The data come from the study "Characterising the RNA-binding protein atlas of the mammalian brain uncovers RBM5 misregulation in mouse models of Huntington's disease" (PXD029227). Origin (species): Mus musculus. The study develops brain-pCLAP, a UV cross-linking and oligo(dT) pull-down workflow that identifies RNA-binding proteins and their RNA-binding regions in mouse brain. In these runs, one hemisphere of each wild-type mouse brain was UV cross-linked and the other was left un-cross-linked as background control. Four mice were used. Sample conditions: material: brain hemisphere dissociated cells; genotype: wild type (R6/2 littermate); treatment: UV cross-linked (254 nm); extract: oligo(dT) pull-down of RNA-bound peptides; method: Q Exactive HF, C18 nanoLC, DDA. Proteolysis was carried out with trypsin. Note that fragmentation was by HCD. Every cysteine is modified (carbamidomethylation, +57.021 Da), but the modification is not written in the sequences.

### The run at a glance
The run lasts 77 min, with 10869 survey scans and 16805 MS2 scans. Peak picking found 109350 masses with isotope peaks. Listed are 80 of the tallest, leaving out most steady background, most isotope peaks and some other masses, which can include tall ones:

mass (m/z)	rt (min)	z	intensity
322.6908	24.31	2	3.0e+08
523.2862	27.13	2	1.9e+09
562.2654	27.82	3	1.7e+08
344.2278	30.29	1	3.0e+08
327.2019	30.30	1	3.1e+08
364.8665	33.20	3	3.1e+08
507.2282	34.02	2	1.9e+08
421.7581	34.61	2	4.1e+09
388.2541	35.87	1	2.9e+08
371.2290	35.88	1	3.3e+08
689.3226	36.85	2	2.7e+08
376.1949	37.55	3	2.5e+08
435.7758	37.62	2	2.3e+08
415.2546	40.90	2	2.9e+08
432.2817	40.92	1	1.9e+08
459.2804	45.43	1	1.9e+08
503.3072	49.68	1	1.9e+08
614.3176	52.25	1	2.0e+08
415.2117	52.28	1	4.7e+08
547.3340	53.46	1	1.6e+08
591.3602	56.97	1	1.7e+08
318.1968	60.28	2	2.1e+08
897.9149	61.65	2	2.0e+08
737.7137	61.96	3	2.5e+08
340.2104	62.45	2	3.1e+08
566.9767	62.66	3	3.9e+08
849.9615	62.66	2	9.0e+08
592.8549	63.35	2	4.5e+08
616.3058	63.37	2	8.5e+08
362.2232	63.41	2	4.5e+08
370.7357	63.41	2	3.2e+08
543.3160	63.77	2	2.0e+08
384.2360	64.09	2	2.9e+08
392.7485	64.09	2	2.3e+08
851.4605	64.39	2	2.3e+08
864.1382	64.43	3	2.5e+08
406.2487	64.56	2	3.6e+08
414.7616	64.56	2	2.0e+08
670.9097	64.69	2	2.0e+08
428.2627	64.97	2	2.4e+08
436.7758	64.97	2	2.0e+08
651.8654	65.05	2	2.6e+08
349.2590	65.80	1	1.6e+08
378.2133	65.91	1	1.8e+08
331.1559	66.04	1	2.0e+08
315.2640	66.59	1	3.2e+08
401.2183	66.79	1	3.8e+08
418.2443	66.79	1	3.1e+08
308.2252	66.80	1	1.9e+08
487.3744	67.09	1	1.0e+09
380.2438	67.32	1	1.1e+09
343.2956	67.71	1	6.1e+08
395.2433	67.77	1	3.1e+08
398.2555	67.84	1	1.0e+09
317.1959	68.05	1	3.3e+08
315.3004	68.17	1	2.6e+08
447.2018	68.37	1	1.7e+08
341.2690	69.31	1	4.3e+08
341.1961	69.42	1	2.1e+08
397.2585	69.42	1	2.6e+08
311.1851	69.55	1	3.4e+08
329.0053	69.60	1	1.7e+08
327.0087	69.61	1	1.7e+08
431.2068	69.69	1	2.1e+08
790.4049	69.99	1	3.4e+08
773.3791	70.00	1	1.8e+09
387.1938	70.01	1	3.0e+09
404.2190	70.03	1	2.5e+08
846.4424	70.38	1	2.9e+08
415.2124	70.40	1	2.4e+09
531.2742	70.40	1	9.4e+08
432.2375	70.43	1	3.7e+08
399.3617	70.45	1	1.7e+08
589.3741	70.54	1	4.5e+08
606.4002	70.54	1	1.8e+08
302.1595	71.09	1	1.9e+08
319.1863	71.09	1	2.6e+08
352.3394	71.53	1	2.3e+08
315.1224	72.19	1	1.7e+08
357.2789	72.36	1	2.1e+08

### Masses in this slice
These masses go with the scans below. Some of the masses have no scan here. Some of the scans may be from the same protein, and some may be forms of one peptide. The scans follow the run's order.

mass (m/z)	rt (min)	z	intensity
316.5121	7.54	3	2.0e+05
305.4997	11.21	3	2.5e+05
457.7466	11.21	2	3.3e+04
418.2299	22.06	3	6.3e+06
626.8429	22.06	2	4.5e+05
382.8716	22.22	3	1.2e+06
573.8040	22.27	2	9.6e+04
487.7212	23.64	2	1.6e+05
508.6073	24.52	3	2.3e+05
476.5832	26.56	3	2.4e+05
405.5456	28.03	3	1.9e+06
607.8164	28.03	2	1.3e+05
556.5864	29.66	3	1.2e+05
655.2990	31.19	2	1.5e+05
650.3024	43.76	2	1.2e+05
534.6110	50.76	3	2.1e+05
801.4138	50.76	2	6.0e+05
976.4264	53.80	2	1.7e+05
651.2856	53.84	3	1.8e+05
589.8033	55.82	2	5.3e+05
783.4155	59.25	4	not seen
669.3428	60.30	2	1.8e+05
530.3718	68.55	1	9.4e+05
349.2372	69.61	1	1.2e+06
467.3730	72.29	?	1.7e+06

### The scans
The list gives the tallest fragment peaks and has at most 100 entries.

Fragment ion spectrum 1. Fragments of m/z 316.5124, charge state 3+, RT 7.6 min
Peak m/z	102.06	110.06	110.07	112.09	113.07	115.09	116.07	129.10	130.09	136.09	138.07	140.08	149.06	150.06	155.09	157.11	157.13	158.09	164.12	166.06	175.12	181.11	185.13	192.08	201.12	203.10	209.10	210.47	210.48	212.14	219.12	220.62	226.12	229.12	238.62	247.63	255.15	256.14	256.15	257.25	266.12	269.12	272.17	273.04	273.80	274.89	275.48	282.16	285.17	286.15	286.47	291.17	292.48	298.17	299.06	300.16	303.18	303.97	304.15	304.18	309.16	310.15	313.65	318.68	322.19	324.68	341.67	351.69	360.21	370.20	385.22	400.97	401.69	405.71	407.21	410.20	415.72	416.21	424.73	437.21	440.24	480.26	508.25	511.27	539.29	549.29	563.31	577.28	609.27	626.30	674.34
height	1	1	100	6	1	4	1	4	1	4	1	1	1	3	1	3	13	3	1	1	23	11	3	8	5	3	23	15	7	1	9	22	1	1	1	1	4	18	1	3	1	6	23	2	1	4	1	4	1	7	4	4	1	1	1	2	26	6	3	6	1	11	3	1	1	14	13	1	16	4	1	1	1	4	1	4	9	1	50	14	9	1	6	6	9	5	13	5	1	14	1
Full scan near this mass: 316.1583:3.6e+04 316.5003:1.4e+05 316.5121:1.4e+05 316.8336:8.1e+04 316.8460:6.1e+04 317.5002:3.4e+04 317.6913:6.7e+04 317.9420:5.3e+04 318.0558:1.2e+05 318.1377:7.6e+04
Interpreted peaks: 175.12 is y1 +R | 272.17 is y2 +P | 563.31 is y5 +PGH | 282.16 is y5++ | 360.21 is y6++ +R | 424.73 is y7++ +E | 229.12 is b2 +VE | 385.22 is b3 +R | 539.29 is b5 +PG | 157.11 is y1-H2O | 158.09 is y1-NH3 | 255.15 is y2-NH3 | 351.69 is y6-NH3++ | 415.72 is y7-H2O++ | 416.21 is y7-NH3++ | 201.12 is a2 | 286.15 is internal ER | 102.06 is immonium E | 110.07 is immonium H | 112.09 is immonium R-NH3
Sequences that fit: {"VERPGHPR": "99%"}
Protein: non-specific serine/threonine protein kinase (Lmtk3, A0A3B2WCD2)

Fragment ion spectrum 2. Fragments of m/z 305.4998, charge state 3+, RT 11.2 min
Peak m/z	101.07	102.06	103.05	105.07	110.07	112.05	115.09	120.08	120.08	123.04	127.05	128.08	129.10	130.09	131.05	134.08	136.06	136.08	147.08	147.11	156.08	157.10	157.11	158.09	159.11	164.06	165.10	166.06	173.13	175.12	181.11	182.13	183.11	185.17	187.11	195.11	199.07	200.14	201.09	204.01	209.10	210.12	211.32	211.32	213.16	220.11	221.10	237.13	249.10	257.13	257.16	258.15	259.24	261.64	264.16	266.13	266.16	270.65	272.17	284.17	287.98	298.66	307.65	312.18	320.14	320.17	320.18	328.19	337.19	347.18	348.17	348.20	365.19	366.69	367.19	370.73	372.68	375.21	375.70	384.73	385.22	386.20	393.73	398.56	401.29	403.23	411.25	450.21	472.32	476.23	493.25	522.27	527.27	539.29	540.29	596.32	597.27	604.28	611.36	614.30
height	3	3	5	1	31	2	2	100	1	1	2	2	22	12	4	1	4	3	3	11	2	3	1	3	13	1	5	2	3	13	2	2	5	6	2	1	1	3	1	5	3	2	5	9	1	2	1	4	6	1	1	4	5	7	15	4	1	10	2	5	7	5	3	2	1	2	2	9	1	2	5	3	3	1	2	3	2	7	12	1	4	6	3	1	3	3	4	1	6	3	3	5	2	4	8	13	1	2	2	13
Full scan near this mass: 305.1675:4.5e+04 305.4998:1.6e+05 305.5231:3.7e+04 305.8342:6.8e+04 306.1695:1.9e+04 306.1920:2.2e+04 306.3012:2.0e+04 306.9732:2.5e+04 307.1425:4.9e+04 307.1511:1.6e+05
Interpreted peaks: 147.11 is y1 +K | 403.23 is y3 +QQ | 540.29 is y4 +H | 270.65 is y4++ | 320.18 is y5++ +V | 375.21 is b3 +FQV | 129.10 is y1-H2O | 130.09 is y1-NH3 | 257.16 is y2-H2O | 258.15 is y2-NH3 | 385.22 is y3-H2O | 386.20 is y3-NH3 | 375.70 is y6-NH3++ | 365.19 is internal QVH | 493.25 is internal QVHQ | 101.07 is immonium Q | 110.07 is immonium H | 120.08 is immonium F
Sequences that fit: {"FQVHQQK": "90%"}
Protein: Guanine nucleotide-exchange factor SEC12 (Preb, Q9WUQ2)

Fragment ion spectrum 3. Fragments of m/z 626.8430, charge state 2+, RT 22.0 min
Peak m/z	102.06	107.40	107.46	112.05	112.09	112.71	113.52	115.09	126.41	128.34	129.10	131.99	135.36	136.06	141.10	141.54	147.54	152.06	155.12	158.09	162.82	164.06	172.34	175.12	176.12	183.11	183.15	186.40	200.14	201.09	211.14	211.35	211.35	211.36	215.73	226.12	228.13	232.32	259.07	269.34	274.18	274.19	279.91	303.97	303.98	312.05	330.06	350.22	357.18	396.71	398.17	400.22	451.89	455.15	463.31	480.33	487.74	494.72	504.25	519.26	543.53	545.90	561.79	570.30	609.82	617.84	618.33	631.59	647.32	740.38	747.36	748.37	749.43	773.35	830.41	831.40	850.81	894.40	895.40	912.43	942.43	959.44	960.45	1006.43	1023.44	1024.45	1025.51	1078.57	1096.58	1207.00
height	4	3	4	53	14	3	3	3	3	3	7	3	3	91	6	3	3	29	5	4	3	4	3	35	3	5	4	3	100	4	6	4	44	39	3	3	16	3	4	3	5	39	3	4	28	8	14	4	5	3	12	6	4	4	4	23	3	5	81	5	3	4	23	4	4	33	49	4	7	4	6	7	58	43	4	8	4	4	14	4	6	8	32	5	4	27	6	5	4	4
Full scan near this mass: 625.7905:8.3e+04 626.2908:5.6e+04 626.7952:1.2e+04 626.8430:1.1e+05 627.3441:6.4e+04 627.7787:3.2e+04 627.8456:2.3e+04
Interpreted peaks: 175.12 is y1 +R | 504.25 is y4 +SNQ | 773.35 is y7 +PGD | 570.30 is y10++ +PLR | 211.14 is b2 +LP | 480.33 is b4 +LR | 749.43 is b7 +PGD | 1078.57 is b10 +SNQ | 158.09 is y1-NH3 | 912.43 is y8-NH3 | 1025.51 is y9-NH3 | 561.79 is y10-NH3++ | 463.31 is b4-NH3 | 183.15 is a2 | 617.84 is precursor-H2O++ | 618.33 is precursor-NH3++ | 112.09 is immonium R-NH3
Sequences that fit: {"LPLRPGDSNQR": "95%"}
Protein: non-specific serine/threonine protein kinase (Lmtk3, A0A3B2WCD2)

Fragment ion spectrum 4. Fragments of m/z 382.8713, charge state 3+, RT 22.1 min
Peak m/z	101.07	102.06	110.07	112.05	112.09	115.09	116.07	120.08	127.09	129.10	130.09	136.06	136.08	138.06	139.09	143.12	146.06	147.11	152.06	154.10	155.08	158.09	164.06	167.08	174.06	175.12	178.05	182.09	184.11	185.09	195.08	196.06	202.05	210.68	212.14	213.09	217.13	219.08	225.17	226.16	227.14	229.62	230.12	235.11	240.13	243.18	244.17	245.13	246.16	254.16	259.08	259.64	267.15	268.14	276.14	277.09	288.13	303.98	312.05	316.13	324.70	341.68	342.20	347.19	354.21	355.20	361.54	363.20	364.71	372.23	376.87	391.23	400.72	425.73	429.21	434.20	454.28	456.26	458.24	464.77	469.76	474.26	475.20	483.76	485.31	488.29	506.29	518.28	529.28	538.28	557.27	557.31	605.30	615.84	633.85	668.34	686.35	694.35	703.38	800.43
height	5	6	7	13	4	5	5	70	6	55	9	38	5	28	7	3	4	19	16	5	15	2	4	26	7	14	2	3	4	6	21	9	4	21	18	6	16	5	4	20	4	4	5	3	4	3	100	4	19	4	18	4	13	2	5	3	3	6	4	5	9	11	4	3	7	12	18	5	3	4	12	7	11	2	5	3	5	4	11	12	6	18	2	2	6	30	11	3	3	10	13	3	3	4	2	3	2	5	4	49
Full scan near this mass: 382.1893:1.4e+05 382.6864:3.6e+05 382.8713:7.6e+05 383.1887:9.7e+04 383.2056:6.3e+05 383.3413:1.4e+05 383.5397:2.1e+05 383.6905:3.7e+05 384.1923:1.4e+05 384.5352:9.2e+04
Interpreted peaks: 147.11 is y1 +K | 244.17 is y2 +P | 372.23 is y3 +Q | 485.31 is y4 +I | 703.38 is y5 +W(diox) | 800.43 is y6 +P | 400.72 is y6++ | 464.77 is y7++ +K | 538.28 is y8++ +M(ox) | 219.08 is b2 +AM(ox) | 129.10 is y1-H2O | 130.09 is y1-NH3 | 226.16 is y2-H2O | 227.14 is y2-NH3 | 354.21 is y3-H2O | 355.20 is y3-NH3 | 686.35 is y5-NH3 | 456.26 is y7-NH3++ | 506.29 is y8-CH4SO++ | 155.08 is b2-CH4SO | 361.54 is precursor-CH4SO+++ | 376.87 is precursor-H2O+++ | 429.21 is internal PW(diox)I | 557.27 is internal PW(diox)IQ | 557.31 is internal KPW(diox)I | 101.07 is immonium Q
Sequences that fit: {"AM(ox)KPW(diox)IQPK": "90%"}
Protein: Alpha-S2-casein (CSN1S2, P02663, Bos taurus), a common contaminant

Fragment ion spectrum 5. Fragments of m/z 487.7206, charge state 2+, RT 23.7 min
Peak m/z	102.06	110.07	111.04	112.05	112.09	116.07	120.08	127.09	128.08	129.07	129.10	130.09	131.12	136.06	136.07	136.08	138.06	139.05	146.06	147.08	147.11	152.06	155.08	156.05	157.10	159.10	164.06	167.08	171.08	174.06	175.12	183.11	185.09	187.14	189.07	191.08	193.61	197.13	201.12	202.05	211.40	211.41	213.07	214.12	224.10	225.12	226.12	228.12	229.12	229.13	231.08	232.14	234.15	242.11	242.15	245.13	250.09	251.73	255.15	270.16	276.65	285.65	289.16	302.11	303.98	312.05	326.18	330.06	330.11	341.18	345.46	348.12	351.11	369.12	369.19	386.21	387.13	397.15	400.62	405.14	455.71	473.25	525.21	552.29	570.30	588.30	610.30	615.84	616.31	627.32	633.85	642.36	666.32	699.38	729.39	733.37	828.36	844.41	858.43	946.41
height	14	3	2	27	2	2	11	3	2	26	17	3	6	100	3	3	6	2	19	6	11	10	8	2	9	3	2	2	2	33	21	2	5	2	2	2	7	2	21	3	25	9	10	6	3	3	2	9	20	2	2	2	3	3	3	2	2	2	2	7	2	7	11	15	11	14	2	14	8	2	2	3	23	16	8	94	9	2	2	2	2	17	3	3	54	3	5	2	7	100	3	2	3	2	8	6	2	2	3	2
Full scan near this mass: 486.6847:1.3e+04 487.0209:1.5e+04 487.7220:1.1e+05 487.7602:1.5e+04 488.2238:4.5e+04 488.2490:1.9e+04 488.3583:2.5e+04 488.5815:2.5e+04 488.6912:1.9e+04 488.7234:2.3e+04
Interpreted peaks: 175.12 is y1 +R | 232.14 is y2 +G | 289.16 is y3 +G | 386.21 is y4 +P | 193.61 is y4++ | 473.25 is y5 +S | 570.30 is y6 +P | 285.65 is y6++ | 627.32 is y7 +G | 348.12 is b2 +EW(diox) | 405.14 is b3 +G | 369.19 is y4-NH3 | 228.12 is y5-H2O++ | 552.29 is y6-H2O | 276.65 is y6-H2O++ | 610.30 is y7-NH3 | 828.36 is y8-NH3 | 330.11 is b2-H2O | 387.13 is b3-H2O | 102.06 is a1 | 224.10 is internal GPS-H2O | 242.11 is internal GPS | 112.09 is immonium R-NH3
Sequences that fit: {"EW(diox)GPSPGGR": "90%"}
Protein: non-specific serine/threonine protein kinase (Lmtk3, A0A3B2WCD2)

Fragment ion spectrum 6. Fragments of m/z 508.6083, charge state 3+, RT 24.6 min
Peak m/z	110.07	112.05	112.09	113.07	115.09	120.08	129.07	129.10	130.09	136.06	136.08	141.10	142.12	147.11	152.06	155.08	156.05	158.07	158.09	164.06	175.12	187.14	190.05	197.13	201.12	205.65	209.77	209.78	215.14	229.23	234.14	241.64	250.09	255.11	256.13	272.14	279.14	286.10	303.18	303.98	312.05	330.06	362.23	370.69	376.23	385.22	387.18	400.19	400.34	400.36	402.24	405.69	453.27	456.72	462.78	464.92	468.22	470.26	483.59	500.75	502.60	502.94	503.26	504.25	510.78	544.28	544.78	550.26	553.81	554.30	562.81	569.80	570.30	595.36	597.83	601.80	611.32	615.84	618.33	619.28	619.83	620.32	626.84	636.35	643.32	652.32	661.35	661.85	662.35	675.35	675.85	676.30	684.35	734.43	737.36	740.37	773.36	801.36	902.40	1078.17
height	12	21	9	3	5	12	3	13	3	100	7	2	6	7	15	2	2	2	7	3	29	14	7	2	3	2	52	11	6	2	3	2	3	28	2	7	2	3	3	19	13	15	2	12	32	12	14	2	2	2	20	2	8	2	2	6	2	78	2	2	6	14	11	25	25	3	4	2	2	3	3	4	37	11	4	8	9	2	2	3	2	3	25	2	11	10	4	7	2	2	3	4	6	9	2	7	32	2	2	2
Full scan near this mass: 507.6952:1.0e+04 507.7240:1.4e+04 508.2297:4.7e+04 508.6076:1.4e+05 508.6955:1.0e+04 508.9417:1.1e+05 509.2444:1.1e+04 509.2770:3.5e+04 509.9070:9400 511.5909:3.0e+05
Against scan 3, the neutral mass is about 271.13 Da heavier. Recurring here: that scan's y1, y4, y7 and y10++.
Interpreted peaks: 175.12 is y1 +R | 303.18 is y2 +Q | 504.25 is y4 +SN | 619.28 is y5 +D | 676.30 is y6 +G | 773.36 is y7 +P | 387.18 is y7++ | 570.30 is y10++ +PLR | 626.84 is y11++ +L | 470.26 is y12+++ +R | 272.14 is b2 +DR | 385.22 is b3 +L | 241.64 is b4++ +P | 595.36 is b5 +L | 376.23 is b6++ +R | 453.27 is b8++ +PG | 510.78 is b9++ +D | 554.30 is b10++ +S | 611.32 is b11++ +N | 675.35 is b12++ +Q | 158.09 is y1-NH3 | 400.19 is y3-NH3 | 456.72 is y8-NH3++ | 618.33 is y11-NH3++ | 255.11 is b2-NH3 | 734.43 is b6-NH3 | 502.60 is precursor-H2O+++ | 636.35 is internal PLRPGD | 112.09 is immonium R-NH3 | 675.85 is b12++ isotope
Sequences that fit: {"DRLPLRPGDSNQR": "99%"}
Protein: non-specific serine/threonine protein kinase (Lmtk3, A0A3B2WCD2)

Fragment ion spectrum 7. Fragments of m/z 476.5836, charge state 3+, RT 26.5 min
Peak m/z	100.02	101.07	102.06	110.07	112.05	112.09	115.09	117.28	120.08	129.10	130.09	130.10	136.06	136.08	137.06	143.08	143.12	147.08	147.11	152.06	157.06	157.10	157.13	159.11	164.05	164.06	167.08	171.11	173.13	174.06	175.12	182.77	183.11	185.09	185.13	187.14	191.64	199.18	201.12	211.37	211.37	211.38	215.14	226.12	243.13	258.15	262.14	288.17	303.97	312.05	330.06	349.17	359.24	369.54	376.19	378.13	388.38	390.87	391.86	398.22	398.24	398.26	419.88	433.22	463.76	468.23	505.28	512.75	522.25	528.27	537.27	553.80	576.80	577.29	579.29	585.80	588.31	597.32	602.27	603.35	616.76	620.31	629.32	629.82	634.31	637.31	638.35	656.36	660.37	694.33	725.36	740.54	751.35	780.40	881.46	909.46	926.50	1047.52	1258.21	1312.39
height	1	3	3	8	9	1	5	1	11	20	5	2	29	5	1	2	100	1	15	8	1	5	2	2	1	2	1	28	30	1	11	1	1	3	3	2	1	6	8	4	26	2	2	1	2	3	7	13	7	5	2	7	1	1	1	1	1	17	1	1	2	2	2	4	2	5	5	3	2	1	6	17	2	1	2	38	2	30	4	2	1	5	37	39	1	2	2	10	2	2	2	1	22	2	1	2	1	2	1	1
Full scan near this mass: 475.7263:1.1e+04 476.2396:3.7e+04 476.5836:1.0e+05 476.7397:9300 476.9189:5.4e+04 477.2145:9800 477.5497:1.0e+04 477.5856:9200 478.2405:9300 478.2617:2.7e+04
Interpreted peaks: 147.11 is y1 +K | 262.14 is y2 +D | 349.17 is y3 +S | 656.36 is y6 +PPL | 926.50 is y8 +NR | 463.76 is y8++ | 537.27 is y9++ +M(ox) | 585.80 is y10++ +P | 390.87 is y10+++ | 629.32 is y11++ +S | 419.88 is y11+++ | 171.11 is b2 +GI | 258.15 is b3 +S | 129.10 is y1-H2O | 130.09 is y1-NH3 | 638.35 is y6-H2O | 398.22 is y7-NH3++ | 505.28 is y9-CH4SO++ | 528.27 is y9-H2O++ | 553.80 is y10-CH4SO++ | 576.80 is y10-H2O++ | 577.29 is y10-NH3++ | 597.32 is y11-CH4SO++ | 620.31 is y11-H2O++ | 143.12 is a2 | 112.09 is immonium R-NH3 | 629.82 is y11++ isotope
Sequences that fit: {"GISPM(ox)NRPPLSDK": "99%"}
Protein: UAP56-interacting factor (Fyttd1, Q91Z49)

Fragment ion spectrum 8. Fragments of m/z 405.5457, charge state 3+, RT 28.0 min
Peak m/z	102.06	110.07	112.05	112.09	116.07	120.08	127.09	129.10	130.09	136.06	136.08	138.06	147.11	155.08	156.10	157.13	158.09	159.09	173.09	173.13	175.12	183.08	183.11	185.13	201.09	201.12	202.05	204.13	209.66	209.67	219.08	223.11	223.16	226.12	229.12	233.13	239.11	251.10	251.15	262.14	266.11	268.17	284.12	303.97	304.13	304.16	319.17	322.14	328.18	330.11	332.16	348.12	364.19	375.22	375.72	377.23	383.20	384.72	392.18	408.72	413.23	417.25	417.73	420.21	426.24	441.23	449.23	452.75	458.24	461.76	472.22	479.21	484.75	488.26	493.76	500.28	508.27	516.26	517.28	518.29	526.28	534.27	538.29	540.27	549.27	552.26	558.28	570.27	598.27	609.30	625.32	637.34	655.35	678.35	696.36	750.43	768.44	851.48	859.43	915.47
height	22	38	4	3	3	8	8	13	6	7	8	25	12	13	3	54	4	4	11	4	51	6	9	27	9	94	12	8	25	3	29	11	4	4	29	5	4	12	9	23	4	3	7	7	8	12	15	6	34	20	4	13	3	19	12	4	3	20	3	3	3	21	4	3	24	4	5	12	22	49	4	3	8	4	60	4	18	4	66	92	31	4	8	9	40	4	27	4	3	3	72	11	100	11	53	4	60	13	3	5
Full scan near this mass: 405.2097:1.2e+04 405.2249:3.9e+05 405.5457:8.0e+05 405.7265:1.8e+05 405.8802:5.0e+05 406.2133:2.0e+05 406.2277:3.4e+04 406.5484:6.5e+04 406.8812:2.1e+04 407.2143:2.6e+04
Interpreted peaks: 175.12 is y1 +R | 304.16 is y2 +E | 417.25 is y3 +L | 518.29 is y4 +T | 655.35 is y5 +H | 328.18 is y5++ | 768.44 is y6 +L | 384.72 is y6++ | 915.47 is y7 +M(ox) | 458.24 is y7++ | 493.76 is y8++ +A | 558.28 is y9++ +E | 229.12 is b2 +VE | 158.09 is y1-NH3 | 500.28 is y4-H2O | 637.34 is y5-H2O | 319.17 is y5-H2O++ | 750.43 is y6-H2O | 375.72 is y6-H2O++ | 851.48 is y7-CH4SO | 426.24 is y7-CH4SO++ | 449.23 is y7-H2O++ | 461.76 is y8-CH4SO++ | 484.75 is y8-H2O++ | 526.28 is y9-CH4SO++ | 549.27 is y9-H2O++ | 201.12 is a2 | 173.09 is internal EA-CO | 183.08 is internal EA-H2O | 201.09 is internal EA | 219.08 is internal AM(ox) | 223.16 is internal LH-CO | 239.11 is internal HT | 251.15 is internal LH | 330.11 is internal EAM(ox)-H2O | 332.16 is internal AM(ox)L | 348.12 is internal EAM(ox) | 102.06 is immonium E | 110.07 is immonium H | 112.09 is immonium R-NH3
Sequences that fit: {"VEAM(ox)LHTLER": "99%"}
Protein: Metabotropic glutamate receptor 5 (Grm5, Q3UVX5)
Another precursor seems to contribute: LASYLDK, 2+, precursor 405.22. Ions: 147.11 is y1 | 185.13 is b2 | 262.14 is y2 | 375.22 is y3 | 538.29 is y4 | 625.32 is y5 | 696.36 is y6

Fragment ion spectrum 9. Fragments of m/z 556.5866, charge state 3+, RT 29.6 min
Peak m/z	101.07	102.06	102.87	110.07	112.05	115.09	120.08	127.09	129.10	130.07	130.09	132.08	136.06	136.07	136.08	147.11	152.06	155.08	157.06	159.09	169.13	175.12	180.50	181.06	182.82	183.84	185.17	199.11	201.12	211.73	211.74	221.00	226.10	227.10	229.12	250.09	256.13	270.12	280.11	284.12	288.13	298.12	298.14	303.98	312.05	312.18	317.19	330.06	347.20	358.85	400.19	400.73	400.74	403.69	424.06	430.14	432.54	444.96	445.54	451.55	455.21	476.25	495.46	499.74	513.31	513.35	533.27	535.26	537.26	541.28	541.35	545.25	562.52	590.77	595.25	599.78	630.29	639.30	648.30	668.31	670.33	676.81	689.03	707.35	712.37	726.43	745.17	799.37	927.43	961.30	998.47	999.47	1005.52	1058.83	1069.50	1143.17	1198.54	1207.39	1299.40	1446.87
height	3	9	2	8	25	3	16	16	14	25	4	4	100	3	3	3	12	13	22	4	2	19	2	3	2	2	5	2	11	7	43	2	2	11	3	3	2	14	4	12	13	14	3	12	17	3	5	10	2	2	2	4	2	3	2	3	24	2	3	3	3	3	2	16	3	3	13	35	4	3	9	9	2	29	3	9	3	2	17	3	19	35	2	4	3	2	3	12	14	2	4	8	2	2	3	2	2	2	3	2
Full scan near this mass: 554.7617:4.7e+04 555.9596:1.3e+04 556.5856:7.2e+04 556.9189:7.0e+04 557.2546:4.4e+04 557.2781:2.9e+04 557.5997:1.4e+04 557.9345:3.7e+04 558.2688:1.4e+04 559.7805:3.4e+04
Interpreted peaks: 175.12 is y1 +R | 347.20 is y3 +AT | 476.25 is y4 +E | 533.27 is y5 +G | 670.33 is y6 +H | 799.37 is y7 +E | 400.19 is y7++ | 927.43 is y8 +Q | 998.47 is y9 +A | 499.74 is y9++ | 1069.50 is y10 +A | 535.26 is y10++ | 1198.54 is y11 +E | 599.78 is y11++ | 648.30 is y12++ +P | 432.54 is y12+++ | 676.81 is y13++ +G | 451.55 is y13+++ | 455.21 is y8-H2O++ | 590.77 is y11-H2O++ | 639.30 is y12-H2O++ | 298.12 is b2-H2O | 102.06 is a1 | 288.13 is a2 | 284.12 is internal GPE | 298.14 is internal PEA | 101.07 is immonium Q | 110.07 is immonium H | 159.09 is immonium W
Sequences that fit: {"EWGPEAAQEHGEATR": "99%"}
Protein: non-specific serine/threonine protein kinase (Lmtk3, A0A3B2WCD2)

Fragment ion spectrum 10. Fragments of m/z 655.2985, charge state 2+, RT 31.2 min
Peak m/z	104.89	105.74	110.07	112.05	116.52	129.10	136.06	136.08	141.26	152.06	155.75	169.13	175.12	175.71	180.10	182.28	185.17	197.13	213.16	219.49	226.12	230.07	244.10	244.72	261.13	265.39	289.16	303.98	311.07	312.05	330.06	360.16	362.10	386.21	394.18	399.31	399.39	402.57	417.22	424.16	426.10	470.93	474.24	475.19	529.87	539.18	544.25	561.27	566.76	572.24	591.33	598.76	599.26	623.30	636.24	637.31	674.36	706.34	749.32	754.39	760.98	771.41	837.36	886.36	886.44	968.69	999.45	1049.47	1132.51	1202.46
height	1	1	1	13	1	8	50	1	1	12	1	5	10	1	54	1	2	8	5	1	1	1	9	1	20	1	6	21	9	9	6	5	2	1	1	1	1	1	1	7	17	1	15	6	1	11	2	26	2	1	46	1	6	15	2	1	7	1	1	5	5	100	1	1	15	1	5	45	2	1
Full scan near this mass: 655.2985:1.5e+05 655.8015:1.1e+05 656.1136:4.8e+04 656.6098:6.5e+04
Interpreted peaks: 175.12 is y1 +R | 289.16 is y2 +N | 417.22 is y3 +Q | 474.24 is y4 +G | 561.27 is y5 +S | 674.36 is y6 +L | 771.41 is y7 +P | 386.21 is y7++ | 886.44 is y8 +D | 1049.47 is y9 +M(diox) | 598.76 is y10++ +M(ox) | 261.13 is b2 +LM(ox) | 424.16 is b3 +M(diox) | 539.18 is b4 +D | 636.24 is b5 +P | 749.32 is b6 +L | 544.25 is y5-NH3 | 754.39 is y7-NH3 | 1132.51 is y10-CH4SO | 566.76 is y10-CH4SO++ | 197.13 is b2-CH4SO | 360.16 is b3-CH4SO | 475.19 is b4-CH4SO | 572.24 is b5-CH4SO | 623.30 is precursor-CH4SO++ | 311.07 is internal M(ox)M(diox) | 426.10 is internal M(ox)M(diox)D
Sequences that fit: {"LM(ox)M(diox)DPLSGQNR": "90%"}
Protein: Heterogeneous nuclear ribonucleoprotein Q (Hnrnpr, Q8VHM5)

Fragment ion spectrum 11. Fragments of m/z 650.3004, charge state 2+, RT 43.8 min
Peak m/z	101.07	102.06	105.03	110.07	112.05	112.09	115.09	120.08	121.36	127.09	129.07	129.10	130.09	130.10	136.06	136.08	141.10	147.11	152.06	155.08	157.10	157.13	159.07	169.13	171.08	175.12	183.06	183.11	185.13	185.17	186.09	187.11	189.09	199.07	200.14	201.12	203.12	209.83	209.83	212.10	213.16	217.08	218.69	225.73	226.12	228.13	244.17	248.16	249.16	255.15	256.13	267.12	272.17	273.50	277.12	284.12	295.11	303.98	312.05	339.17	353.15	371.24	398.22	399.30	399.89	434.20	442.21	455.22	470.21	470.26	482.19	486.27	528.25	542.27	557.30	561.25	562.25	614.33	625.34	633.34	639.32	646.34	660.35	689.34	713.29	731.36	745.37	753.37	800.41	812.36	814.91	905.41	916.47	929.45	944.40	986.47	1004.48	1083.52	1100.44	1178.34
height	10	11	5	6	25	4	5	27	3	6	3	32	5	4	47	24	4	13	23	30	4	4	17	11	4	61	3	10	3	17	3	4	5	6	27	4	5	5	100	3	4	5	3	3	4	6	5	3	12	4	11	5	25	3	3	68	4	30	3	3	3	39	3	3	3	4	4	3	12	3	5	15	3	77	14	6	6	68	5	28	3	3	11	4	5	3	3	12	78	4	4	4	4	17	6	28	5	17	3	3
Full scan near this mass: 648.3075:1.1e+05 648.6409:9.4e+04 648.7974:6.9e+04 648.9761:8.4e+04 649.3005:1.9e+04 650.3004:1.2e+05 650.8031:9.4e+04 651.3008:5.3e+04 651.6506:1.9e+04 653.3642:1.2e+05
Interpreted peaks: 175.12 is y1 +R | 272.17 is y2 +P | 371.24 is y3 +V | 486.27 is y4 +D | 557.30 is y5 +A | 614.33 is y6 +G | 800.41 is y7 +W | 929.45 is y8 +E | 986.47 is y9 +G | 1083.52 is y10 +P | 542.27 is y10++ | 217.08 is b2 +ES | 255.15 is y2-NH3 | 199.07 is b2-H2O | 353.15 is b4-H2O | 482.19 is b5-H2O | 102.06 is a1 | 189.09 is a2 | 284.12 is internal PGE | 470.21 is internal PGEW | 112.09 is immonium R-NH3
Sequences that fit: {"ESPGEWGADVPR": "99%"}
Protein: non-specific serine/threonine protein kinase (Lmtk3, A0A3B2WCD2)

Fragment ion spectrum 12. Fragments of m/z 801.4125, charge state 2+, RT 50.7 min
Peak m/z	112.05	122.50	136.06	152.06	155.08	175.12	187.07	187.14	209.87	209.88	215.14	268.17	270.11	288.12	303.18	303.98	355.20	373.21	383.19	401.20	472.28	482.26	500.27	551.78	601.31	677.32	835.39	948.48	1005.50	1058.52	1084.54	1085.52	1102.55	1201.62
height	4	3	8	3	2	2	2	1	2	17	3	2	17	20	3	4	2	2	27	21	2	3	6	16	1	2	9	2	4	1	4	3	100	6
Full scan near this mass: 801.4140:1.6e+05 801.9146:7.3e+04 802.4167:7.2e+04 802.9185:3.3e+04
Interpreted peaks: 175.12 is y1 +R | 303.18 is y2 +Q | 677.32 is y6 | 835.39 is y8 +GT | 948.48 is y9 +L | 1005.50 is y10 +G | 1102.55 is y11 +P | 551.78 is y11++ | 1201.62 is y12 +V | 601.31 is y12++ | 187.07 is b2 +DA | 288.12 is b3 +T | 401.20 is b4 +L | 500.27 is b5 +V | 1084.54 is y11-H2O | 1085.52 is y11-NH3 | 270.11 is b3-H2O | 383.19 is b4-H2O | 482.26 is b5-H2O | 373.21 is a4 | 472.28 is a5 | 155.08 is internal PG | 187.14 is internal TL-CO | 215.14 is internal TL | 268.17 is internal PGL
Sequences that fit: {"DATLVPGLGTTSGEQR": "99%"}
Protein: non-specific serine/threonine protein kinase (Lmtk3, A0A3B2WCD2)

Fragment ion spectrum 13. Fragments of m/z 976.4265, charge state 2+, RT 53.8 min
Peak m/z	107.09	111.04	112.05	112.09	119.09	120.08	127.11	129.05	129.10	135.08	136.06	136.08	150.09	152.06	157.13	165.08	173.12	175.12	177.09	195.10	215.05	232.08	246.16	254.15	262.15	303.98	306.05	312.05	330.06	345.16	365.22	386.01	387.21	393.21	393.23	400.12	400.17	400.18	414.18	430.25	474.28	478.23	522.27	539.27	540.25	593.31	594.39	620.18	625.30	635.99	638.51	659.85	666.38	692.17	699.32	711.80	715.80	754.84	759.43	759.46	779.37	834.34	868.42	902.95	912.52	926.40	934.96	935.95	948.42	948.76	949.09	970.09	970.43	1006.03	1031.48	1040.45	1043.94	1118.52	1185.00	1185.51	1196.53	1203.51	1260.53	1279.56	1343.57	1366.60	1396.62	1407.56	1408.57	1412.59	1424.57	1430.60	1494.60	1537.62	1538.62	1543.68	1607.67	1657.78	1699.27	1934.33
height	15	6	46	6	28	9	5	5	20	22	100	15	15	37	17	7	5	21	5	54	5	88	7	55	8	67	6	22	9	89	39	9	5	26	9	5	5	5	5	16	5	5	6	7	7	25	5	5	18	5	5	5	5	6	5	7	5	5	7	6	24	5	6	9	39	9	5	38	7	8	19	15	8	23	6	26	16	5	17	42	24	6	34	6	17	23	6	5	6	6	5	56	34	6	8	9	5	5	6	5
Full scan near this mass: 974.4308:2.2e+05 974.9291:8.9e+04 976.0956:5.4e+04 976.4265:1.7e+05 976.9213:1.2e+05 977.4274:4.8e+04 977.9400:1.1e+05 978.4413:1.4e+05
Interpreted peaks: 175.12 is y1 +R | 246.16 is y2 +A | 393.23 is y3 +F | 522.27 is y4 +E | 593.31 is y5 +A | 779.37 is y7 +GE | 926.40 is y8 +M(ox) | 1040.45 is y9 +N | 1203.51 is y10 +Y | 1260.53 is y11 +G | 1407.56 is y12 +M(ox) | 1494.60 is y13 +S | 1607.67 is y14 +I | 232.08 is b2 +AC | 345.16 is b3 +L | 1185.51 is y10-H2O | 1196.53 is y11-CH4SO | 1343.57 is y12-CH4SO | 1430.60 is y13-CH4SO | 1543.68 is y14-CH4SO | 387.21 is internal CLI | 112.09 is immonium R-NH3 | 120.08 is immonium F | 136.08 is immonium Y | 1408.57 is y12 isotope
Sequences that fit: {"ACLISM(ox)GYNM(ox)GEAEFAR": "99%"}
Protein: F-actin cross-linking protein (Actn1, A1BN54)

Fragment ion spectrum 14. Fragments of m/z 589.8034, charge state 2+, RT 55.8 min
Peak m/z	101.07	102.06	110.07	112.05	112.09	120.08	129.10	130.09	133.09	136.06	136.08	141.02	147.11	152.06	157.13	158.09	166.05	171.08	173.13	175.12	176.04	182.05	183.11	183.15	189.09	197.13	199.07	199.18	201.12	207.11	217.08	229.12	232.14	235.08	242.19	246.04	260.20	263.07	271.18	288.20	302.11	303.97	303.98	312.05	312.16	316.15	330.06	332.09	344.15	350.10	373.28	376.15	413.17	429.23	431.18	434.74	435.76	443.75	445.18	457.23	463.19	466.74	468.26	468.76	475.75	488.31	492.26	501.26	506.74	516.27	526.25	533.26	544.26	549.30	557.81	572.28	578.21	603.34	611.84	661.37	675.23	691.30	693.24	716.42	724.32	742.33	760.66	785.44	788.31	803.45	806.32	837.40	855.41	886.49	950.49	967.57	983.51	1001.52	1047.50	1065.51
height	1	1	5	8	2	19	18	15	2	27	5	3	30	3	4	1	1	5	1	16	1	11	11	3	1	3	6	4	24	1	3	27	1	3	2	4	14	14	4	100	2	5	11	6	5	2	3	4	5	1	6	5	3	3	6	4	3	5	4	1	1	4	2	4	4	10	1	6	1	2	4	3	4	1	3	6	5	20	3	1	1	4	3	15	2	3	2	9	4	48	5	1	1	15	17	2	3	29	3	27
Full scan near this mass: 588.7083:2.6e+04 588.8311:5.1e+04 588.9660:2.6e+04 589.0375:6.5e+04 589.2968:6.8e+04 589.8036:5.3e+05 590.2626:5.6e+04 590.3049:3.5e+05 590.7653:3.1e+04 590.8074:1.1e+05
Interpreted peaks: 147.11 is y1 +K | 260.20 is y2 +I | 373.28 is y3 +I | 488.31 is y4 +D | 603.34 is y5 +D | 716.42 is y6 +L | 803.45 is y7 +S | 950.49 is y8 +M(ox) | 475.75 is y8++ | 1065.51 is y9 +D | 533.26 is y9++ | 229.12 is b2 +ID | 376.15 is b3 +M(ox) | 463.19 is b4 +S | 691.30 is b6 +LD | 806.32 is b7 +D | 129.10 is y1-H2O | 130.09 is y1-NH3 | 242.19 is y2-H2O | 785.44 is y7-H2O | 886.49 is y8-CH4SO | 443.75 is y8-CH4SO++ | 466.74 is y8-H2O++ | 1001.52 is y9-CH4SO | 1047.50 is y9-H2O | 501.26 is y9-CH4SO++ | 312.16 is b3-CH4SO | 445.18 is b4-H2O | 742.33 is b7-CH4SO | 788.31 is b7-H2O | 855.41 is b8-CH4SO | 201.12 is a2 | 557.81 is precursor-CH4SO++ | 316.15 is internal SLD | 332.09 is internal DM(ox)S-H2O | 344.15 is internal LDD | 350.10 is internal DM(ox)S | 431.18 is internal SLDD | 457.23 is internal LDDI
Sequences that fit: {"IDM(ox)SLDDIIK": "99%"}
Protein: UAP56-interacting factor (Fyttd1, Q91Z49)

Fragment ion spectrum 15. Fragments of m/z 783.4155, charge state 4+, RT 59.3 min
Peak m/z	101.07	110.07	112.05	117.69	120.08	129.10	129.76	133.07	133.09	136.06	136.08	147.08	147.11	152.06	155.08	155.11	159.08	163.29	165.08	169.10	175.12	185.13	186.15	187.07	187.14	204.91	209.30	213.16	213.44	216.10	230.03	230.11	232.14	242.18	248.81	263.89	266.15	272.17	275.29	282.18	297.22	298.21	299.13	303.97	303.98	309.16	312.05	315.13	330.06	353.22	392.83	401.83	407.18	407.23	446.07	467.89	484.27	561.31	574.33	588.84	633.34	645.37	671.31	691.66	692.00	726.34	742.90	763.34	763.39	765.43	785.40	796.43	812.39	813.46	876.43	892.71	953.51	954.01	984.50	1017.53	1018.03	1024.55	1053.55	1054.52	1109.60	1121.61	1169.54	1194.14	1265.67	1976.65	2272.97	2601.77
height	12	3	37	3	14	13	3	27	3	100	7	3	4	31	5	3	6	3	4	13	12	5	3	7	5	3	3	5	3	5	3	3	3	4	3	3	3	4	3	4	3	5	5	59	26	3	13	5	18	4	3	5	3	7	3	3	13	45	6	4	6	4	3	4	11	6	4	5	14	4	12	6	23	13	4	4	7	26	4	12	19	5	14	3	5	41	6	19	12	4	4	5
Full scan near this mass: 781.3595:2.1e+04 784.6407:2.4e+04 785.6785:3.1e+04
Interpreted peaks: 175.12 is y1 +R | 232.14 is y2 +G | 574.33 is y6 | 645.37 is y7 +A | 813.46 is y9 +PA | 407.23 is y9++ | 484.27 is y11++ +PG | 1024.55 is y12 +G | 1121.61 is y13 +P | 561.31 is y13++ | 953.51 is y21++ | 1017.53 is y23++ +GA | 1109.60 is y25++ +LA | 187.07 is b2 +AD | 315.13 is b3 +Q | 796.43 is y9-NH3 | 726.34 is b7-H2O | 159.08 is a2 | 282.18 is internal LPA | 309.16 is internal PGPG | 353.22 is internal PALA | 101.07 is immonium Q | 110.07 is immonium H | 954.01 is y21++ isotope | 1018.03 is y23++ isotope
Sequences that fit: {"ADQSQTLPALAGAPTAHAHAVPGPGPAAATLGGR isolated at M+1": "90%"}
Protein: non-specific serine/threonine protein kinase (Lmtk3, A0A3B2WCD2)

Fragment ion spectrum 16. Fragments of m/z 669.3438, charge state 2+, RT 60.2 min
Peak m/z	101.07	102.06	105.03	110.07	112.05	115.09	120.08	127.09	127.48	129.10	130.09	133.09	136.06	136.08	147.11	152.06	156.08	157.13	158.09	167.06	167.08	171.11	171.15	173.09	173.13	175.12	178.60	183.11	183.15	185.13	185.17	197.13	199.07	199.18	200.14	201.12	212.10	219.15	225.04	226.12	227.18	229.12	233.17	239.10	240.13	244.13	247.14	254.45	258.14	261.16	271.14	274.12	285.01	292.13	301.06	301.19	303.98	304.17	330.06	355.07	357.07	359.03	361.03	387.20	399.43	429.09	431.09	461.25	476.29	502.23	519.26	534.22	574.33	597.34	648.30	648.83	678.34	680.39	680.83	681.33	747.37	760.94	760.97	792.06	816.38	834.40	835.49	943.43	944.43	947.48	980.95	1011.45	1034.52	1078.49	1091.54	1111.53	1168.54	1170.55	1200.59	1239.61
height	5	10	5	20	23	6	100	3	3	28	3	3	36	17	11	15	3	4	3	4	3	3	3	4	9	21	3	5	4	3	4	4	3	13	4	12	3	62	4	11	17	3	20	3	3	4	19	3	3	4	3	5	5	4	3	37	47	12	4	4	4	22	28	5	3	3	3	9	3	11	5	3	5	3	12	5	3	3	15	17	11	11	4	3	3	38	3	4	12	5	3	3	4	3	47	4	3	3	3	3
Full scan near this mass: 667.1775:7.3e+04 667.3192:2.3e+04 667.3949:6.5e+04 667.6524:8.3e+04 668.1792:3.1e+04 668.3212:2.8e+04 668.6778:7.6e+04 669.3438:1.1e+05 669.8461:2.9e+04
Interpreted peaks: 147.11 is y1 +K | 301.19 is y3 +PG | 519.26 is y4 +W(diox) | 648.30 is y5 +E | 747.37 is y6 +V | 834.40 is y7 +S | 947.48 is y8 +L | 1034.52 is y9 +S | 1091.54 is y10 +G | 247.14 is b2 +VF | 304.17 is b3 +G | 129.10 is y1-H2O | 130.09 is y1-NH3 | 502.23 is y4-NH3 | 816.38 is y7-H2O | 219.15 is a2 | 240.13 is internal GSL-H2O | 258.14 is internal GSL | 274.12 is internal FGS-H2O | 292.13 is internal FGS | 534.22 is internal SVEW(diox) | 102.06 is immonium E | 120.08 is immonium F
Sequences that fit: {"VFGSLSVEW(diox)PGK": "90%"}
Protein: Cytoplasmic polyadenylation element-binding protein 1 (Cpeb1, P70166)

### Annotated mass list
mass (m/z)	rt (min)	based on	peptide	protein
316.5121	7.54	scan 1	VERPGHPR	Lmtk3
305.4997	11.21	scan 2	FQVHQQK	Preb
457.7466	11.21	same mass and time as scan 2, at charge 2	FQVHQQK	Preb
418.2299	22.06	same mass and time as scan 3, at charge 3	LPLRPGDSNQR	Lmtk3
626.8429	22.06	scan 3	LPLRPGDSNQR	Lmtk3
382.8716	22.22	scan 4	AM(ox)KPW(diox)IQPK	CSN1S2 of Bos taurus, a contaminant
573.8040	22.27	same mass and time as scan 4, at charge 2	AM(ox)KPW(diox)IQPK	CSN1S2 of Bos taurus, a contaminant
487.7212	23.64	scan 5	EW(diox)GPSPGGR	Lmtk3
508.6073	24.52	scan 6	DRLPLRPGDSNQR	Lmtk3
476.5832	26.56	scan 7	GISPM(ox)NRPPLSDK	Fyttd1
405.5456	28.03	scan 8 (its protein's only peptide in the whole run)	VEAM(ox)LHTLER	Grm5 (rests on one peptide)
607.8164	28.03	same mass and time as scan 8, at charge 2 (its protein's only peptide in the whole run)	VEAM(ox)LHTLER	Grm5 (rests on one peptide)
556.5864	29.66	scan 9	EWGPEAAQEHGEATR	Lmtk3
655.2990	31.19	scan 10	LM(ox)M(diox)DPLSGQNR	Hnrnpr
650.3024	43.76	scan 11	ESPGEWGADVPR	Lmtk3
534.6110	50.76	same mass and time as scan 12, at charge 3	DATLVPGLGTTSGEQR	Lmtk3
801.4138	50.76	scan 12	DATLVPGLGTTSGEQR	Lmtk3
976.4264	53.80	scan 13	ACLISM(ox)GYNM(ox)GEAEFAR	Actn1
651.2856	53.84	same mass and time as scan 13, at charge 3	ACLISM(ox)GYNM(ox)GEAEFAR	Actn1
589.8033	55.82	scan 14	IDM(ox)SLDDIIK	Fyttd1
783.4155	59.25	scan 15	ADQSQTLPALAGAPTAHAHAVPGPGPAAATLGGR isolated at M+1	Lmtk3
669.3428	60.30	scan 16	VFGSLSVEW(diox)PGK	Cpeb1
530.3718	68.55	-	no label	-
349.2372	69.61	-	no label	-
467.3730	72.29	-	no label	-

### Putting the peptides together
- Scans 1, 3, 5, 6, 9, 11, 12 and 15: 8 peptides of non-specific serine/threonine protein kinase (Lmtk3, A0A3B2WCD2). These scans cover residues 897-908, 931-945, 1029-1037, 1122-1171 and 1266-1286 of its 1446 residues.
- Scans 7 and 14: 2 peptides of UAP56-interacting factor (Fyttd1, Q91Z49). These scans cover residues 30-39 and 115-127 of its 317 residues.